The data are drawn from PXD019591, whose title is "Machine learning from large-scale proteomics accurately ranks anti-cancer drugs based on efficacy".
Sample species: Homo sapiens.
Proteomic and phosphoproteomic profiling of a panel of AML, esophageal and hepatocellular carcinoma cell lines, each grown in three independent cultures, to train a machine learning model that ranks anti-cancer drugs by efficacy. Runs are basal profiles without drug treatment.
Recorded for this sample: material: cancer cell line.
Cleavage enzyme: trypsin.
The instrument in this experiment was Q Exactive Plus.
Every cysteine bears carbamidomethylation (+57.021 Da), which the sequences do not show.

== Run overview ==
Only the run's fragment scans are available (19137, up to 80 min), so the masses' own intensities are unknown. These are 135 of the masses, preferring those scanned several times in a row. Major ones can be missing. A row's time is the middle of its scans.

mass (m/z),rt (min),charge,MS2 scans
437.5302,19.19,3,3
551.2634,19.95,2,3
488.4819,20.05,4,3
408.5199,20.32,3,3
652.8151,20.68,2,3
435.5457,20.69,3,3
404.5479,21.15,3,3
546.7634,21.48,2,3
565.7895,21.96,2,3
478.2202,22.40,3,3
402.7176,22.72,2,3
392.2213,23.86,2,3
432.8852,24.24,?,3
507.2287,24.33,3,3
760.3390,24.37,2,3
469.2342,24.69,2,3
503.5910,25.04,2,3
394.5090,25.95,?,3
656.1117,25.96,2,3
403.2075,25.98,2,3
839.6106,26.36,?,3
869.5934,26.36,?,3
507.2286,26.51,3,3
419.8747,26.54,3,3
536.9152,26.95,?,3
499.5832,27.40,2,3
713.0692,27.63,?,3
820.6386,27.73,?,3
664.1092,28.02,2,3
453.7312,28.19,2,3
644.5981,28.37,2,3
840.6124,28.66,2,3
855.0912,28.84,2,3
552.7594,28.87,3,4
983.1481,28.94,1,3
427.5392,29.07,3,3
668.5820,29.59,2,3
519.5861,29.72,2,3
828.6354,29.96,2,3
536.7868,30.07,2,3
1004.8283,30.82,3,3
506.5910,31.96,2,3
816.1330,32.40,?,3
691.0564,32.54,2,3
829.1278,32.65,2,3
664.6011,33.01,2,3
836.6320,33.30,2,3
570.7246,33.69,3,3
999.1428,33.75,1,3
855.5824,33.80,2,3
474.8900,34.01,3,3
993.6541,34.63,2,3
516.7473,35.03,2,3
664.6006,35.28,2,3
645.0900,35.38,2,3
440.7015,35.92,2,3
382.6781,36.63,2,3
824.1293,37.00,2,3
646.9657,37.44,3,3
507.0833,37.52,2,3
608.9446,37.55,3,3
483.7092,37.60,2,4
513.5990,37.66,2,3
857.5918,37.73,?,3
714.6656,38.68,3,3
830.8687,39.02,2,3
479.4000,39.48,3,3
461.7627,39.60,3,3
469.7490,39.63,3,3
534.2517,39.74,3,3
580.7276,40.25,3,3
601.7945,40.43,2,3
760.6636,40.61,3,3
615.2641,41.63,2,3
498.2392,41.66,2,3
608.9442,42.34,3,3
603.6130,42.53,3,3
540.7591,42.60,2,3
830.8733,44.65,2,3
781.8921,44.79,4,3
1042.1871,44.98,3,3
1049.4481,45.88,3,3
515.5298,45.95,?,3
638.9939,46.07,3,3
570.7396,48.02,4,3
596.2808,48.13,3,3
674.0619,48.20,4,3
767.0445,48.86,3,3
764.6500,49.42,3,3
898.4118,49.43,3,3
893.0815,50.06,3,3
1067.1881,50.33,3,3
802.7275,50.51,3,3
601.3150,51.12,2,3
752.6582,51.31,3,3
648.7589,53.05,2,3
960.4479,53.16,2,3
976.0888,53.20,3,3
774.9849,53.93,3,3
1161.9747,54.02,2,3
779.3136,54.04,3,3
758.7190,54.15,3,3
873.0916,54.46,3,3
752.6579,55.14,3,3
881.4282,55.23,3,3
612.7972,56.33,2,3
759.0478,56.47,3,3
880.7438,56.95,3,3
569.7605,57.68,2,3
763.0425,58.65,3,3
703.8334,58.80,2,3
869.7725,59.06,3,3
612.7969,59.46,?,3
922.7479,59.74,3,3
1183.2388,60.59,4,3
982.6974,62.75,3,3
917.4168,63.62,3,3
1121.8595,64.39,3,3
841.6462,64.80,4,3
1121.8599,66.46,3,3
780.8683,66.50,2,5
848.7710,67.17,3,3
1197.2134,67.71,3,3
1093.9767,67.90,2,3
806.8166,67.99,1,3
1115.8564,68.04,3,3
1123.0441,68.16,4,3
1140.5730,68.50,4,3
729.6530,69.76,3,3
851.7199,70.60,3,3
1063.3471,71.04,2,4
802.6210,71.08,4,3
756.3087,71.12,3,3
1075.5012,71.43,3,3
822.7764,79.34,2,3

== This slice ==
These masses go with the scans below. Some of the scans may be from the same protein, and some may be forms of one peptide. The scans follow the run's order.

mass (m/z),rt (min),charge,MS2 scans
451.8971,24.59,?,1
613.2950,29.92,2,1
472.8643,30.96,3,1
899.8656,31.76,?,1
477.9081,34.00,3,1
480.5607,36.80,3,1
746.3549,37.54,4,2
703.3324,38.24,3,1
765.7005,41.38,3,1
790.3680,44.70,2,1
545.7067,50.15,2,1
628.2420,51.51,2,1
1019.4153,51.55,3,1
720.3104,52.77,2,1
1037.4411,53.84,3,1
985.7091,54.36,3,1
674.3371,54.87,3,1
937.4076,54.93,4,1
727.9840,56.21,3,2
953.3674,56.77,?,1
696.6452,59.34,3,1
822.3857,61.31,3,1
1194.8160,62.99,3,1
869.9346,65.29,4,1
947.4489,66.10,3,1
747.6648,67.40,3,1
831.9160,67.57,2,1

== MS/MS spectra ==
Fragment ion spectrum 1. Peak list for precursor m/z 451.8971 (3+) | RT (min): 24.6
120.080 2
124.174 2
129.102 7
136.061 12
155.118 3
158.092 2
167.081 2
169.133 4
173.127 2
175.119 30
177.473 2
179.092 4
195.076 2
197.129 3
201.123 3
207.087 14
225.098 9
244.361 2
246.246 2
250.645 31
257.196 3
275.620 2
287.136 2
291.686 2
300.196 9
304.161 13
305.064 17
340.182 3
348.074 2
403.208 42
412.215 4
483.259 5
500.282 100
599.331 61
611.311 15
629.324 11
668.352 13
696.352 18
Proposed sequence: KKSTS(ph)LEPVER, probability 0.35; alternatively KKS(ph)TSLEPVER, probability 0.35; alternatively KKST(ph)SLEPVER, probability 0.25
Positional isomers that this scan does not fully resolve.
Source protein: Actin filament-associated protein 1-like 2 (AFAP1L2, Q8N4X5)
Explained peaks for the leading candidate: 175.119 (y(1)) | 304.161 (y(2)) | 500.282 (y(4)) | 250.645 (y(4)(2+)) | 629.324 (y(5)) | 257.196 (b(2)) | 129.102 (b(2)(2+)) | 158.092 (y(1)-NH3) | 287.136 (y(2)-NH3) | 483.259 (y(4)-NH3) | 611.311 (y(5)-H2O) | 169.133 (internal PV-CO) | 197.129 (internal PV)

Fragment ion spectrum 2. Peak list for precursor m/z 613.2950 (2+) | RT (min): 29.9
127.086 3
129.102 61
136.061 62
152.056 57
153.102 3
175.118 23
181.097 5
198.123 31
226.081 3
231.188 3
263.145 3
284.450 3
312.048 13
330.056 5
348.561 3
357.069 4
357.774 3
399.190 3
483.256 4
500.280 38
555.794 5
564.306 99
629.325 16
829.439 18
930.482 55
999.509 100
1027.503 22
Proposed sequence: KS(ph)TSLEPVER, probability 0.95
Source protein: Actin filament-associated protein 1-like 2 (AFAP1L2, Q8N4X5)
Explained peaks: 175.118 (y(1)) | 500.280 (y(4)) | 629.325 (y(5)) | 829.439 (y(7)) | 930.482 (y(8)) | 483.256 (y(4)-NH3) | 999.509 (y(9)-H3PO4) | 198.123 (b(2)-H3PO4) | 564.306 (parent-H3PO4(2+))

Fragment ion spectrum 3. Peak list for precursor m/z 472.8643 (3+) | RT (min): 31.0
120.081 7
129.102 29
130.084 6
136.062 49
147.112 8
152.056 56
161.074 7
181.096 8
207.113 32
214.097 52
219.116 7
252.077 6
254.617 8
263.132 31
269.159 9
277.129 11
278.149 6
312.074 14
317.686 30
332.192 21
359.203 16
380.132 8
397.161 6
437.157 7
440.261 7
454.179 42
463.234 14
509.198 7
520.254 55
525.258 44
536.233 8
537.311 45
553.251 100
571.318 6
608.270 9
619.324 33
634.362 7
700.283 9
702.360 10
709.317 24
Proposed sequence: unknown

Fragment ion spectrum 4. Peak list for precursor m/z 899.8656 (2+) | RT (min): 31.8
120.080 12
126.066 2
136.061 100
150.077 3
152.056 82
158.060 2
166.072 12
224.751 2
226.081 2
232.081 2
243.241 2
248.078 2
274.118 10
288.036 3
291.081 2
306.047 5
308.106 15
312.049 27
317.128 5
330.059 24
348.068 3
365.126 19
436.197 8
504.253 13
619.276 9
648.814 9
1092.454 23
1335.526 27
Proposed sequence: FCGVNETENEDNTNR, probability 0.90
Source protein: Dystonin (DST, Q03001)
Explained peaks: 504.253 (y(4)) | 619.276 (y(5)) | 1092.454 (y(9)) | 1335.526 (y(11)) | 308.106 (b(2)) | 365.126 (b(3)) | 317.128 (internal CGV) | 120.080 (imm. F)

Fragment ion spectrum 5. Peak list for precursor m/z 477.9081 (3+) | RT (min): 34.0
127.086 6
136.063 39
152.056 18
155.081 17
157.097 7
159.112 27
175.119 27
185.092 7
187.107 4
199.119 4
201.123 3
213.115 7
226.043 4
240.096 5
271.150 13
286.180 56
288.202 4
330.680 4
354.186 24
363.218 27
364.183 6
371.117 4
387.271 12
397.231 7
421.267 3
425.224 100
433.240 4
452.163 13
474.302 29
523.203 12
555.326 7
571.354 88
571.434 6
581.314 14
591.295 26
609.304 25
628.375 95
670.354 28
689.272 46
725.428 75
Proposed sequence: RNT(ph)APSPGPSVIR, probability 0.99
Source protein: Pleckstrin homology domain-containing family G member 2 (PLEKHG2, Q9H7P9)
Explained peaks: 175.119 (y(1)) | 288.202 (y(2)) | 387.271 (y(3)) | 474.302 (y(4)) | 571.354 (y(5)) | 286.180 (y(5)(2+)) | 628.375 (y(6)) | 725.428 (y(7)) | 363.218 (y(7)(2+)) | 271.150 (b(2)) | 452.163 (b(3)) | 523.203 (b(4)) | 354.186 (b(3)-H3PO4) | 425.224 (b(4)-H3PO4) | 213.115 (b(4)-H3PO4(2+)) | 609.304 (b(6)-H3PO4) | 689.272 (b(6)-H2O) | 127.086 (internal PG-CO) | 155.081 (internal PG) | 157.097 (internal PS-CO) | 159.112 (internal SV-CO) | 185.092 (internal PS) | 187.107 (internal SV)

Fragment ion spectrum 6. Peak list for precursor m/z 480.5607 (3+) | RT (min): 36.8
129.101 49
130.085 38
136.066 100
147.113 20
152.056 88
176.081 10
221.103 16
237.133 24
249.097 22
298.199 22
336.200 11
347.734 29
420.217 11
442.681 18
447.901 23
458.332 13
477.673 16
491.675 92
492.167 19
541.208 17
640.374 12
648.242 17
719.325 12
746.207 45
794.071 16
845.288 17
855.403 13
Proposed sequence: (pyro)-QHS(ph)SQDVHVVLK, probability 0.60; alternatively (pyro)-QHSS(ph)QDVHVVLK, probability 0.40
Positional isomers that this scan does not fully resolve.
Source protein: NSFL1 cofactor p47 (NSFL1C, Q9UNZ2)
Explained peaks for the leading candidate: 147.113 (y(1)) | 458.332 (y(4)) | 298.199 (y(5)(2+)) | 347.734 (y(6)(2+)) | 249.097 (b(2)) | 746.207 (b(6)) | 845.288 (b(7)) | 491.675 (b(8)(2+)) | 541.208 (b(9)(2+)) | 129.101 (y(1)-H2O) | 130.085 (y(1)-NH3) | 648.242 (b(6)-H3PO4) | 442.681 (b(8)-H3PO4(2+)) | 221.103 (a(2)) | 447.901 (parent-H3PO4(3+)) | 237.133 (internal VH) | 336.200 (internal VHV)

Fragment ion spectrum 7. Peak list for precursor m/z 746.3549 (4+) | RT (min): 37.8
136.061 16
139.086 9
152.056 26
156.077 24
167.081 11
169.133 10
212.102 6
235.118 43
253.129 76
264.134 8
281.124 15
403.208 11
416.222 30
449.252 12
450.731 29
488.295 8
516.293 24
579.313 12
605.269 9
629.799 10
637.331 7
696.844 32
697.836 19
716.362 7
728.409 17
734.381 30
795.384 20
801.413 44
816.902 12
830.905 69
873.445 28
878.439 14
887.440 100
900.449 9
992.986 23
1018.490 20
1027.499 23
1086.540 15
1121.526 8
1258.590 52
Proposed sequence: GDGPGAPRPGSTAHPPHAIPNS(ph)PPSTPVPH, probability 0.90
Source protein: Sickle tail protein homolog (KIAA1217, Q5T5P2)
Explained peaks: 156.077 (y(1)) | 253.129 (y(2)) | 449.252 (y(4)) | 637.331 (y(6)) | 734.381 (y(7)) | 416.222 (y(8)(2+)) | 605.269 (y(11)(2+)) | 1121.526 (b(13)) | 1258.590 (b(14)) | 629.799 (b(14)(2+)) | 795.384 (b(17)(2+)) | 830.905 (b(18)(2+)) | 887.440 (b(19)(2+)) | 992.986 (b(21)(2+)) | 235.118 (y(2)-H2O) | 716.362 (y(7)-H2O) | 900.449 (y(9)-H3PO4) | 450.731 (y(9)-H3PO4(2+)) | 878.439 (b(19)-H2O(2+)) | 1027.499 (b(22)-H3PO4(2+)) | 212.102 (internal PN) | 403.208 (internal AHPP) | 516.293 (internal PPHAI) | 579.313 (internal PPSTPV)

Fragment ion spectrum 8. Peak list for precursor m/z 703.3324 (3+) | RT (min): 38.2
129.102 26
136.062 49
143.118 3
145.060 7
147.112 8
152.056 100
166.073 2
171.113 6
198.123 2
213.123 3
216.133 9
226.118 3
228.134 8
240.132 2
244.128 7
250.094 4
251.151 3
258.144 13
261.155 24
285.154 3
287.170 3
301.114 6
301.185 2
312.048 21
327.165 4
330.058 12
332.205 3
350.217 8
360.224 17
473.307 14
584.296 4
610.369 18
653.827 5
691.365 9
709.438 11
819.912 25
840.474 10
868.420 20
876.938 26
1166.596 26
Proposed sequence: SGLNGEASKS(ph)QEMVHLVNK, probability 0.80; alternatively SGLNGEAS(ph)KSQEMVHLVNK, probability 0.15
Positional isomers that this scan does not fully resolve.
Source protein: CD44 antigen (CD44, P16070)
Explained peaks for the leading candidate: 147.112 (y(1)) | 261.155 (y(2)) | 360.224 (y(3)) | 473.307 (y(4)) | 610.369 (y(5)) | 709.438 (y(6)) | 840.474 (y(7)) | 145.060 (b(2)) | 258.144 (b(3)) | 129.102 (y(1)-H2O) | 244.128 (y(2)-NH3) | 1166.596 (y(10)-H3PO4) | 691.365 (y(12)-H3PO4(2+)) | 819.912 (y(15)-H3PO4(2+)) | 876.938 (y(16)-H3PO4(2+)) | 240.132 (b(3)-H2O) | 143.118 (internal GL-CO) | 171.113 (internal GL) | 198.123 (internal SK-H2O) | 216.133 (internal SK) | 228.134 (internal LN) | 251.151 (internal HL) | 285.154 (internal GLN) | 287.170 (internal ASK) | 301.114 (internal NGE) | 350.217 (internal VHL)

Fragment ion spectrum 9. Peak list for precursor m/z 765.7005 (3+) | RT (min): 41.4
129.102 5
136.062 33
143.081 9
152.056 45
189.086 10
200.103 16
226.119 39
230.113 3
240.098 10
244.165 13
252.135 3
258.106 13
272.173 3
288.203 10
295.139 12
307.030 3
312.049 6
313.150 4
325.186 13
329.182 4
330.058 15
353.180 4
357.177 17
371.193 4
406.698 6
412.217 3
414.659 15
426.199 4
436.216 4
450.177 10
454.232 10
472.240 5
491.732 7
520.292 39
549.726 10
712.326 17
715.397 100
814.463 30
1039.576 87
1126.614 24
Proposed sequence: STS(ph)VSSQAAQAASPQVPATTTPK, probability 0.40; alternatively STSVSS(ph)QAAQAASPQVPATTTPK, probability 0.25; alternatively STSVS(ph)SQAAQAASPQVPATTTPK, probability 0.20; alternatively S(ph)TSVSSQAAQAASPQVPATTTPK, probability 0.05
Positional isomers that this scan does not fully resolve.
Source protein: Dystonin (DST, Q03001)
Explained peaks for the leading candidate: 244.165 (y(2)) | 715.397 (y(7)) | 814.463 (y(8)) | 1039.576 (y(10)) | 520.292 (y(10)(2+)) | 1126.614 (y(11)) | 189.086 (b(2)) | 129.102 (y(1)-H2O) | 258.106 (b(3)-H3PO4) | 357.177 (b(4)-H3PO4) | 143.081 (internal AA) | 200.103 (internal QA) | 226.119 (internal PQ) | 230.113 (internal AAS) | 295.139 (internal SPQ-H2O) | 313.150 (internal SPQ) | 325.186 (internal PQV) | 371.193 (internal PATT) | 412.217 (internal SPQV) | 472.240 (internal PATTT)

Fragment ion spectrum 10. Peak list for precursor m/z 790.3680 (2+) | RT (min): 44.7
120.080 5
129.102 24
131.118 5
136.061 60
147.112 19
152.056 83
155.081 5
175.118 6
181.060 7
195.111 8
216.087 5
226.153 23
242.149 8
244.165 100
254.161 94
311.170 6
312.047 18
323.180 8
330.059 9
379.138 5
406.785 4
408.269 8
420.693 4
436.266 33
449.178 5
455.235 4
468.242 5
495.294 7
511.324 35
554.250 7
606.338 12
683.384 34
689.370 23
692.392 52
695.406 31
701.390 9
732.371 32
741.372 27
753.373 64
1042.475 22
Proposed sequence: RPS(ph)LPSS(ph)PSPGLPK, probability 0.55; alternatively RPS(ph)LPS(ph)SPSPGLPK, probability 0.35; alternatively RPSLPS(ph)S(ph)PSPGLPK, probability 0.05
Positional isomers that this scan does not fully resolve.
Source protein: Transforming growth factor beta-1-induced transcript 1 protein (TGFB1I1, O43294)
Explained peaks for the leading candidate: 147.112 (y(1)) | 244.165 (y(2)) | 511.324 (y(5)) | 695.406 (y(7)) | 254.161 (b(2)) | 129.102 (y(1)-H2O) | 226.153 (y(2)-H2O) | 323.180 (b(3)-H3PO4) | 436.266 (b(4)-H3PO4) | 741.372 (parent-H3PO4(2+))

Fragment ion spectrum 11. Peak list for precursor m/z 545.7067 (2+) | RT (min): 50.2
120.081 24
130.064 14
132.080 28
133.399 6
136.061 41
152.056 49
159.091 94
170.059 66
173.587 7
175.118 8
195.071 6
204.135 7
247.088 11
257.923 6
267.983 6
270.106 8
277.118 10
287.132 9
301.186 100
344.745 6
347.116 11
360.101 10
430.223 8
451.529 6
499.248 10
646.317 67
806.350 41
Proposed sequence: WCFS(ph)EPGK, probability 0.99
Source protein: Protein Shroom1 (SHROOM1, Q2M3G4)
Explained peaks: 204.135 (y(2)) | 301.186 (y(3)) | 430.223 (y(4)) | 347.116 (b(2)) | 499.248 (y(5)-H3PO4) | 646.317 (y(6)-H3PO4) | 806.350 (y(7)-H3PO4) | 120.081 (imm. F) | 159.091 (imm. W)

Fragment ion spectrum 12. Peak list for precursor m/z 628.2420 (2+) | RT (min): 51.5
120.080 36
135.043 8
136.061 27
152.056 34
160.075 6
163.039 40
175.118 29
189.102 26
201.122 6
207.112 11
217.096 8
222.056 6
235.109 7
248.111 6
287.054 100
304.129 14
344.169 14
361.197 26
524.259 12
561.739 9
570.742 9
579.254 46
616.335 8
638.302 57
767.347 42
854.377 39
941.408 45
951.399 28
Proposed sequence: S(ph)FSSENYWR, probability 0.99
Source protein: RNA demethylase ALKBH5 (ALKBH5, Q6P6C2)
Explained peaks: 175.118 (y(1)) | 361.197 (y(2)) | 524.259 (y(3)) | 638.302 (y(4)) | 767.347 (y(5)) | 854.377 (y(6)) | 941.408 (y(7)) | 344.169 (y(2)-NH3) | 217.096 (b(2)-H3PO4) | 304.129 (b(3)-H3PO4) | 579.254 (parent-H3PO4(2+)) | 207.112 (internal FS-CO) | 235.109 (internal FS) | 120.080 (imm. F)

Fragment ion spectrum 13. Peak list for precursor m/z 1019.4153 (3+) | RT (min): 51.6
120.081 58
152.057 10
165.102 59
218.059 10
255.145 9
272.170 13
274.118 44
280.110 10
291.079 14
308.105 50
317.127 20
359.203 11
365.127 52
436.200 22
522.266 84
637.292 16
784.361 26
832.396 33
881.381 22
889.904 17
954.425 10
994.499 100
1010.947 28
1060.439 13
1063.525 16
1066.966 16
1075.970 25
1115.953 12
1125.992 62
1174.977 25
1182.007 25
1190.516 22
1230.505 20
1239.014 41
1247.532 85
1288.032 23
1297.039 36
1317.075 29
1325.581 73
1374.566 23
Proposed sequence: FCGVNETENEDNTNRDS(ph)PIFDYSPR, probability 0.95
Source protein: Dystonin (DST, Q03001)
Explained peaks: 272.170 (y(2)) | 359.203 (y(3)) | 522.266 (y(4)) | 637.292 (y(5)) | 784.361 (y(6)) | 994.499 (y(8)) | 881.381 (y(14)(2+)) | 1060.439 (y(17)(2+)) | 308.105 (b(2)) | 365.127 (b(3)) | 255.145 (y(2)-NH3) | 1063.525 (y(9)-H3PO4) | 832.396 (y(14)-H3PO4(2+)) | 889.904 (y(15)-H3PO4(2+)) | 954.425 (y(16)-H3PO4(2+)) | 1075.970 (y(18)-H3PO4(2+)) | 1115.953 (y(18)-H2O(2+)) | 280.110 (a(2)) | 218.059 (internal CG) | 317.127 (internal CGV) | 120.081 (imm. F)

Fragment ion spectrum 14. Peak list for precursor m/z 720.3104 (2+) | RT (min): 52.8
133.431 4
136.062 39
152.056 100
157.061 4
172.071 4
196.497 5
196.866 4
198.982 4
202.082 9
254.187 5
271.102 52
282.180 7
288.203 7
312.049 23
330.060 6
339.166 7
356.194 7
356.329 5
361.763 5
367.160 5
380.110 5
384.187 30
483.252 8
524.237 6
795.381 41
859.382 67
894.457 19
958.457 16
Proposed sequence: SNS(ph)LVSTFTM(ox)EK, probability 0.75; alternatively S(ph)NSLVSTFTM(ox)EK, probability 0.15
Positional isomers that this scan does not fully resolve.
Source protein: Pleckstrin homology domain-containing family A member 1 (PLEKHA1, Q9HB21)
Explained peaks for the leading candidate: 524.237 (y(4)) | 859.382 (y(7)) | 958.457 (y(8)) | 202.082 (b(2)) | 894.457 (y(8)-CH4SO) | 271.102 (b(3)-H3PO4) | 384.187 (b(4)-H3PO4) | 483.252 (b(5)-H3PO4)

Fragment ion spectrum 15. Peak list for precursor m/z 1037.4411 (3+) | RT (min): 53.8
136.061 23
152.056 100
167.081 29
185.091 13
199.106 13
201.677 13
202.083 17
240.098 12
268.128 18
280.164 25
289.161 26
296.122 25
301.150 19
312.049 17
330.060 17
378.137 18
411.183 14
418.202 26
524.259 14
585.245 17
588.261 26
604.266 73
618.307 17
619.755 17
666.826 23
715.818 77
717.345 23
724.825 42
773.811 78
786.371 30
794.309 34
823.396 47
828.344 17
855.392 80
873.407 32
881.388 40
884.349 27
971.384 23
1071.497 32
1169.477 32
Proposed sequence: NSVDTATSSSLSTPSEPLS(ph)PTSS(ph)LGEERN, probability 0.90
Source protein: Glycogen [starch] synthase, muscle (GYS1, P13807)
Explained peaks: 289.161 (y(2)) | 418.202 (y(3)) | 604.266 (y(5)) | 717.345 (y(6)) | 884.349 (y(7)) | 971.384 (y(8)) | 1169.477 (y(10)) | 585.245 (y(10)(2+)) | 773.811 (y(13)(2+)) | 202.083 (b(2)) | 301.150 (b(3)) | 588.261 (b(6)) | 786.371 (y(7)-H3PO4) | 873.407 (y(8)-H3PO4) | 1071.497 (y(10)-H3PO4) | 619.755 (y(11)-H3PO4(2+)) | 724.825 (y(13)-H3PO4(2+)) | 881.388 (y(16)-H3PO4(2+)) | 167.081 (internal PS-H2O) | 185.091 (internal PS) | 199.106 (internal TP)

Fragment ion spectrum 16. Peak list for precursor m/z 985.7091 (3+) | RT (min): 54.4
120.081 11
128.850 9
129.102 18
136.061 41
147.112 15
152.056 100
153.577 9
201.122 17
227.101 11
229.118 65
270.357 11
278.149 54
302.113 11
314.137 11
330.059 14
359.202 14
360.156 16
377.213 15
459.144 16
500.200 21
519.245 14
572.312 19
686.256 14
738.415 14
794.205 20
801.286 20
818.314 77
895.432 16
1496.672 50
Proposed sequence: VEMMS(ph)EAALN(deam)GNGDDLNNYDSDDQEK, probability 0.20; alternatively VEMMS(ph)EAALNGN(deam)GDDLNNYDSDDQEK, probability 0.20; alternatively VEMMSEAALNGNGDDLNNYDS(ph)DDQEK picked at isotope +1, probability 0.10; alternatively VEMMS(ph)EAALNGNGDDLNN(deam)YDSDDQEK, probability 0.05
Source protein: CAP-Gly domain-containing linker protein 1 (CLIP1, P30622), if the peptide is right
Explained peaks for the leading candidate: 147.112 (y(1)) | 519.245 (y(4)) | 500.200 (y(8)(2+)) | 229.118 (b(2)) | 360.156 (b(3)) | 129.102 (y(1)-H2O) | 818.314 (y(7)-H2O) | 201.122 (a(2))

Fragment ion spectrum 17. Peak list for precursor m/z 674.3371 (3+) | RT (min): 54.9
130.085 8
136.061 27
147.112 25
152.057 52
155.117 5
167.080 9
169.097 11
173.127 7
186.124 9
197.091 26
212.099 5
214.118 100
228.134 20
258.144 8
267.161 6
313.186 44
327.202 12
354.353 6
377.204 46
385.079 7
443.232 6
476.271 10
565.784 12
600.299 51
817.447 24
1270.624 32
Proposed sequence: VNVVQLAS(ph)PSENNLVTEK, probability 0.95
Source protein: Dystonin (DST, Q03001)
Explained peaks: 147.112 (y(1)) | 377.204 (y(3)) | 476.271 (y(4)) | 817.447 (y(7)) | 565.784 (y(10)(2+)) | 214.118 (b(2)) | 313.186 (b(3)) | 130.085 (y(1)-NH3) | 258.144 (y(2)-H2O) | 600.299 (y(11)-H3PO4(2+)) | 1270.624 (y(12)-H3PO4) | 197.091 (b(2)-NH3) | 186.124 (a(2)) | 228.134 (internal VQ) | 327.202 (internal VVQ)

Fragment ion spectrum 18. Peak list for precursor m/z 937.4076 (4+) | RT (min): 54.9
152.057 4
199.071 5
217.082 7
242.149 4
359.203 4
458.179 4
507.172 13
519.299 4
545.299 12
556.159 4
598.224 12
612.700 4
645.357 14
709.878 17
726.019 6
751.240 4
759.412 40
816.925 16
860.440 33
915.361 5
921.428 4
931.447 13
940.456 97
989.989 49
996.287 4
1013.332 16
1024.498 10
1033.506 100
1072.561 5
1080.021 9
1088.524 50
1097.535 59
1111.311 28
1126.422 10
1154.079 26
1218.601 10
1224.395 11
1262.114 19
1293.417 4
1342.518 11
Proposed sequence: RGS(ph)DAS(ph)DFDISEIQSVCSDVETVPQTHRPTPR, probability 0.99
Source protein: Dystonin (DST, Q03001)
Explained peaks: 545.299 (y(9)(2+)) | 645.357 (y(11)(2+)) | 709.878 (y(12)(2+)) | 759.412 (y(13)(2+)) | 816.925 (y(14)(2+)) | 860.440 (y(15)(2+)) | 940.456 (y(16)(2+)) | 989.989 (y(17)(2+)) | 1033.506 (y(18)(2+)) | 1097.535 (y(19)(2+)) | 1154.079 (y(20)(2+)) | 1218.601 (y(21)(2+)) | 1262.114 (y(22)(2+)) | 996.287 (b(8)) | 1111.311 (b(9)) | 556.159 (b(9)(2+)) | 1224.395 (b(10)) | 612.700 (b(10)(2+)) | 1072.561 (y(9)-NH3) | 931.447 (y(16)-H2O(2+)) | 1024.498 (y(18)-H2O(2+)) | 1088.524 (y(19)-H2O(2+)) | 751.240 (b(7)-H3PO4) | 1013.332 (b(9)-H3PO4) | 507.172 (b(9)-H3PO4(2+)) | 1126.422 (b(10)-H3PO4) | 1293.417 (b(11)-H2O) | 199.071 (internal SE-H2O) | 217.082 (internal SE) | 242.149 (internal IQ)

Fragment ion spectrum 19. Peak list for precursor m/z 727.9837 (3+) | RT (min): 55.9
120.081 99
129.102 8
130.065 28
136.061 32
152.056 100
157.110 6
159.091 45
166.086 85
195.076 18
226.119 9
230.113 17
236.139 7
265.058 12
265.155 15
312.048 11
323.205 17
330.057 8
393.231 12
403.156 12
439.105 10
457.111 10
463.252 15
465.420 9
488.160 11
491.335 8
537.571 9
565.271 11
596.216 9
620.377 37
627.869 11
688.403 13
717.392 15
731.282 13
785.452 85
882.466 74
Proposed sequence: DKDDQEWES(ph)PSPPKPTVF, probability 0.75; alternatively DKDDQEWESPS(ph)PPKPTVF, probability 0.15
Positional isomers that this scan does not fully resolve.
Source protein: Death-associated protein 1 (DAP, P51397)
Explained peaks for the leading candidate: 166.086 (y(1)) | 265.155 (y(2)) | 463.252 (y(4)) | 688.403 (y(6)) | 785.452 (y(7)) | 393.231 (y(7)(2+)) | 731.282 (b(6)) | 226.119 (b(2)-H2O) | 265.058 (internal S(ph)P) | 323.205 (internal PPK) | 488.160 (internal DDQE) | 620.377 (internal PPKPTV) | 120.081 (imm. F) | 159.091 (imm. W)

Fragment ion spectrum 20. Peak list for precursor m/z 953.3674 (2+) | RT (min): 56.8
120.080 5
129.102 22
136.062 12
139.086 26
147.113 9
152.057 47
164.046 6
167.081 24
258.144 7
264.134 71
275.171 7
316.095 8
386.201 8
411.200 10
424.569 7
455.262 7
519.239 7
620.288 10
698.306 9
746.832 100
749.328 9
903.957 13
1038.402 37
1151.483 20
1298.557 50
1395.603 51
Proposed sequence: DMS(ph)PPFICEETDEQK, probability 0.99
Source protein: EH domain-binding protein 1 (EHBP1, Q8NDI1)
Explained peaks: 147.113 (y(1)) | 275.171 (y(2)) | 519.239 (y(4)) | 620.288 (y(5)) | 749.328 (y(6)) | 1038.402 (y(8)) | 1151.483 (y(9)) | 1298.557 (y(10)) | 1395.603 (y(11)) | 698.306 (y(11)(2+)) | 746.832 (y(12)(2+)) | 129.102 (y(1)-H2O) | 258.144 (y(2)-NH3) | 386.201 (y(3)-H2O) | 316.095 (b(3)-H3PO4) | 455.262 (internal PPFI) | 120.080 (imm. F)

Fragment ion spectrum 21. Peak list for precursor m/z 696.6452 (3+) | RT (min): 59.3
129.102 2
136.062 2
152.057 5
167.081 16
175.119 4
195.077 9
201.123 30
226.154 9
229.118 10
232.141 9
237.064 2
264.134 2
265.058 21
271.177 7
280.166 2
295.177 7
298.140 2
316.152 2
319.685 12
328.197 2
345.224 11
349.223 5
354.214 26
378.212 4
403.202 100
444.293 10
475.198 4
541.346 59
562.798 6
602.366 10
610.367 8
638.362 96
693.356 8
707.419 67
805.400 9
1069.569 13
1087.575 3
Proposed sequence: DLSTS(ph)PKPS(ph)PIPS(ph)PVLGR, probability 0.60; alternatively DLST(ph)SPKPS(ph)PIPS(ph)PVLGR, probability 0.15; alternatively DLST(ph)S(ph)PKPSPIPS(ph)PVLGR, probability 0.10
Positional isomers that this scan does not fully resolve.
Source protein: EH domain-binding protein 1 (EHBP1, Q8NDI1)
Explained peaks for the leading candidate: 175.119 (y(1)) | 232.141 (y(2)) | 345.224 (y(3)) | 444.293 (y(4)) | 541.346 (y(5)) | 271.177 (y(5)(2+)) | 805.400 (y(7)) | 403.202 (y(7)(2+)) | 229.118 (b(2)) | 316.152 (b(3)) | 328.197 (y(3)-NH3) | 610.367 (y(6)-H3PO4) | 707.419 (y(7)-H3PO4) | 354.214 (y(7)-H3PO4(2+)) | 298.140 (b(3)-H2O) | 201.123 (a(2)) | 226.154 (internal PK) | 237.064 (internal S(ph)P-CO) | 265.058 (internal S(ph)P) | 475.198 (internal PS(ph)PI)

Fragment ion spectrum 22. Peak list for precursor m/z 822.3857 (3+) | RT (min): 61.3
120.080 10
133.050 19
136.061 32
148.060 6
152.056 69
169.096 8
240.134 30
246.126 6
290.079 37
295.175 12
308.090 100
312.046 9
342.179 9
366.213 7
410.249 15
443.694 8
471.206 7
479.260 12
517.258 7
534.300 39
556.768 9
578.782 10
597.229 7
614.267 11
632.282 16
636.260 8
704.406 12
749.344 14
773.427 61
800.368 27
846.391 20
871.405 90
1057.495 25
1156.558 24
Proposed sequence: S(ph)PKPAAPAAPPFSSSSGVLGTGLCE, probability 0.90
Source protein: Transforming growth factor beta-1-induced transcript 1 protein (TGFB1I1, O43294)
Explained peaks: 148.060 (y(1)) | 308.090 (y(2)) | 636.260 (y(6)) | 749.344 (y(7)) | 632.282 (b(6)) | 800.368 (b(8)) | 871.405 (b(9)) | 290.079 (y(2)-H2O) | 295.175 (b(3)-H3PO4) | 534.300 (b(6)-H3PO4) | 614.267 (b(6)-H2O) | 773.427 (b(9)-H3PO4) | 169.096 (internal PA) | 240.134 (internal PAA) | 342.179 (internal PPF) | 479.260 (internal PAAPAA) | 120.080 (imm. F)

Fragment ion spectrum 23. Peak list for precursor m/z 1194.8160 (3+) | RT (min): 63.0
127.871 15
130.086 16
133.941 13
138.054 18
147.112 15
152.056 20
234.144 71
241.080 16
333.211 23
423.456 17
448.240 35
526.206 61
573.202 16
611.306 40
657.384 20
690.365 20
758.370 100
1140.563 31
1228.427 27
Proposed sequence: DCLHPEDYDTLQEENDETAS(ph)PADVFYDVSK, probability 0.75; alternatively DCLHPEDYDTLQEENDET(ph)ASPADVFYDVSK, probability 0.10; alternatively DCLHPEDYDT(ph)LQEENDETASPADVFYDVSK, probability 0.05
Positional isomers that this scan does not fully resolve.
Source protein: Dystonin (DST, Q03001)
Explained peaks for the leading candidate: 147.112 (y(1)) | 234.144 (y(2)) | 333.211 (y(3)) | 448.240 (y(4)) | 611.306 (y(5)) | 758.370 (y(6)) | 1140.563 (y(10)) | 526.206 (b(4)) | 130.086 (y(1)-NH3)

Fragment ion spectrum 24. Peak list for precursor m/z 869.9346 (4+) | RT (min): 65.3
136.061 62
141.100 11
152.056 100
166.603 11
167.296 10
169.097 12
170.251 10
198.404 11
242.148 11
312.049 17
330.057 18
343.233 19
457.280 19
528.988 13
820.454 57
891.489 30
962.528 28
Proposed sequence: GIAPAPALSVS(ph)PQNNHSPDPGLSNLAASYLNPVK, probability 0.25; alternatively GIAPAPALSVSPQNNHS(ph)PDPGLSNLAASYLNPVK, probability 0.20; alternatively GIAPAPALS(ph)VSPQNNHSPDPGLSNLAASYLNPVK, probability 0.05; alternatively GIAPAPALSVSPQNNHSPDPGLS(ph)NLAASYLNPVK, probability 0.05
Positional isomers that this scan does not fully resolve.
Source protein: Kinesin-like protein KIF13B (KIF13B, Q9NQT8), if the peptide is right
Explained peaks for the leading candidate: 343.233 (y(3)) | 457.280 (y(4)) | 820.454 (y(7)) | 891.489 (y(8)) | 962.528 (y(9)) | 242.148 (b(3))

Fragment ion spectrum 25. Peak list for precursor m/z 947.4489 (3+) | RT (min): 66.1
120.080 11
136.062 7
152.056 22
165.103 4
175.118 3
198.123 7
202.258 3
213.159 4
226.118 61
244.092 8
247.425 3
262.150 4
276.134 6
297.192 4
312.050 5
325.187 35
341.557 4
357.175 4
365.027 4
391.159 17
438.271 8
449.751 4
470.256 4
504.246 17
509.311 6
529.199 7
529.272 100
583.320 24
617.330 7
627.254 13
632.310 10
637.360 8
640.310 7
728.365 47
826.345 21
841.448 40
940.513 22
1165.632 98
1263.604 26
Proposed sequence: FQDLLSEENESTALPQVLAQPS(ph)TSR, probability 0.55; alternatively FQDLLSEENESTALPQVLAQPST(ph)SR, probability 0.25; alternatively FQDLLSEENESTALPQVLAQPSTS(ph)R, probability 0.10
Positional isomers that this scan does not fully resolve.
Source protein: Serine/threonine-protein kinase Chk2 (CHEK2, O96017)
Explained peaks for the leading candidate: 175.118 (y(1)) | 262.150 (y(2)) | 627.254 (y(5)) | 826.345 (y(7)) | 1263.604 (y(11)) | 632.310 (y(11)(2+)) | 276.134 (b(2)) | 391.159 (b(3)) | 504.246 (b(4)) | 617.330 (b(5)) | 529.272 (y(5)-H3PO4) | 728.365 (y(7)-H3PO4) | 841.448 (y(8)-H3PO4) | 940.513 (y(9)-H3PO4) | 1165.632 (y(11)-H3PO4) | 583.320 (y(11)-H3PO4(2+)) | 198.123 (internal PQ-CO) | 213.159 (internal VL) | 226.118 (internal PQ) | 244.092 (internal QD) | 325.187 (internal PQV) | 357.175 (internal QDL) | 438.271 (internal LPQV) | 509.311 (internal PQVLA) | 120.080 (imm. F)

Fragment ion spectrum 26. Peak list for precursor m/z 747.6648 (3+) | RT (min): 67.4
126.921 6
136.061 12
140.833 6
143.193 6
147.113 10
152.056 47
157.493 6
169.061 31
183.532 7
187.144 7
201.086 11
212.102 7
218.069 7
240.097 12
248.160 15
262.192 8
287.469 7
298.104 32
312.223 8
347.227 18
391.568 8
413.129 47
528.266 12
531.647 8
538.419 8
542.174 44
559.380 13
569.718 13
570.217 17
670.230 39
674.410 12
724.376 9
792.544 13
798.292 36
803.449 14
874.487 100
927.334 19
Proposed sequence: (ac)-S(ph)GEDEQQEQTIAEDLVVTK, probability 0.99
Source protein: Proliferation-associated protein 2G4 (PA2G4, Q9UQ80)
Explained peaks: 147.113 (y(1)) | 248.160 (y(2)) | 347.227 (y(3)) | 559.380 (y(5)) | 674.410 (y(6)) | 803.449 (y(7)) | 874.487 (y(8)) | 169.061 (b(2)-H3PO4) | 298.104 (b(3)-H3PO4) | 413.129 (b(4)-H3PO4) | 542.174 (b(5)-H3PO4) | 670.230 (b(6)-H3PO4) | 798.292 (b(7)-H3PO4) | 927.334 (b(8)-H3PO4) | 201.086 (internal AE)

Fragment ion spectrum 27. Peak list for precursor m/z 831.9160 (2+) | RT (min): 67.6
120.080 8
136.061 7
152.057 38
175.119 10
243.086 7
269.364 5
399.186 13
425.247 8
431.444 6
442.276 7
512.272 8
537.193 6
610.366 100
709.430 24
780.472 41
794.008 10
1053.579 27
Proposed sequence: S(ph)LSELCLAVPAPGIR, probability 0.60; alternatively SLS(ph)ELCLAVPAPGIR, probability 0.40
Positional isomers that this scan does not fully resolve.
Source protein: Pleckstrin homology domain-containing family G member 5 (PLEKHG5, O94827)
Explained peaks for the leading candidate: 175.119 (y(1)) | 442.276 (y(4)) | 610.366 (y(6)) | 709.430 (y(7)) | 780.472 (y(8)) | 1053.579 (y(10)) | 425.247 (y(4)-NH3) | 399.186 (b(4)-H3PO4) | 512.272 (b(5)-H3PO4)

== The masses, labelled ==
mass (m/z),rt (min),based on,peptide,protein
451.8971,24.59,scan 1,KKSTS(ph)LEPVER (site uncertain),AFAP1L2
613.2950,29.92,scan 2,KS(ph)TSLEPVER,AFAP1L2
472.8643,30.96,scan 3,unknown,-
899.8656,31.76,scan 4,FCGVNETENEDNTNR,DST
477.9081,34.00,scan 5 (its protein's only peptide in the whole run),RNT(ph)APSPGPSVIR,PLEKHG2 (rests on one peptide)
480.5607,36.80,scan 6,(pyro)-QHS(ph)SQDVHVVLK (site uncertain),NSFL1C
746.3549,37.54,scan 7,GDGPGAPRPGSTAHPPHAIPNS(ph)PPSTPVPH,KIAA1217
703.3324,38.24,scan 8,SGLNGEASKS(ph)QEMVHLVNK (site uncertain),CD44
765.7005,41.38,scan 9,STS(ph)VSSQAAQAASPQVPATTTPK (site uncertain),DST
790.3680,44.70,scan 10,RPS(ph)LPSS(ph)PSPGLPK (site uncertain),TGFB1I1
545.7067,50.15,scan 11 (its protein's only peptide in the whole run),WCFS(ph)EPGK,SHROOM1 (rests on one peptide)
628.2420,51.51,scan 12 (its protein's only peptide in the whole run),S(ph)FSSENYWR,ALKBH5 (rests on one peptide)
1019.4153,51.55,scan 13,FCGVNETENEDNTNRDS(ph)PIFDYSPR,DST
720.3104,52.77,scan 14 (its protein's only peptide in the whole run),SNS(ph)LVSTFTM(ox)EK (site uncertain),PLEKHA1 (rests on one peptide)
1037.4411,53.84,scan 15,NSVDTATSSSLSTPSEPLS(ph)PTSS(ph)LGEERN,GYS1
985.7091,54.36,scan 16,VEMMS(ph)EAALN(deam)GNGDDLNNYDSDDQEK (only a guess),"CLIP1, if the peptide is right"
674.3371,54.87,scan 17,VNVVQLAS(ph)PSENNLVTEK,DST
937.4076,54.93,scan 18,RGS(ph)DAS(ph)DFDISEIQSVCSDVETVPQTHRPTPR,DST
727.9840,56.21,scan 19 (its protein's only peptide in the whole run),DKDDQEWES(ph)PSPPKPTVF (site uncertain),DAP (rests on one peptide)
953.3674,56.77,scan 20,DMS(ph)PPFICEETDEQK,EHBP1
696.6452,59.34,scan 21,DLSTS(ph)PKPS(ph)PIPS(ph)PVLGR (site uncertain),EHBP1
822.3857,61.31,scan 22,S(ph)PKPAAPAAPPFSSSSGVLGTGLCE,TGFB1I1
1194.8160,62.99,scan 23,DCLHPEDYDTLQEENDETAS(ph)PADVFYDVSK (site uncertain),DST
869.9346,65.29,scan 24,GIAPAPALSVS(ph)PQNNHSPDPGLSNLAASYLNPVK (only a guess),"KIF13B, if the peptide is right"
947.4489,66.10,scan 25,FQDLLSEENESTALPQVLAQPS(ph)TSR (site uncertain),CHEK2
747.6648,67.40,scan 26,(ac)-S(ph)GEDEQQEQTIAEDLVVTK,PA2G4
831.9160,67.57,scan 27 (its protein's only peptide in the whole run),S(ph)LSELCLAVPAPGIR (site uncertain),PLEKHG5 (rests on one peptide)

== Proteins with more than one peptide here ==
- Scans 1 and 2: 2 peptides of Actin filament-associated protein 1-like 2 (AFAP1L2, Q8N4X5). These scans cover residues 342-352 of its 818 residues.
- Scans 4, 9, 13, 17, 18 and 23: 6 peptides of Dystonin (DST, Q03001). These scans cover residues 2199-2223, 2423-2452, 2664-2681, 7420-7442 and 7508-7539 of its 7570 residues.
- Scans 10 and 22: 2 peptides of Transforming growth factor beta-1-induced transcript 1 protein (TGFB1I1, O43294). These scans cover residues 68-92 and 135-148 of its 461 residues.
- Scans 20 and 21: 2 peptides of EH domain-binding protein 1 (EHBP1, Q8NDI1). These scans cover residues 424-441 and 708-722 of its 1231 residues.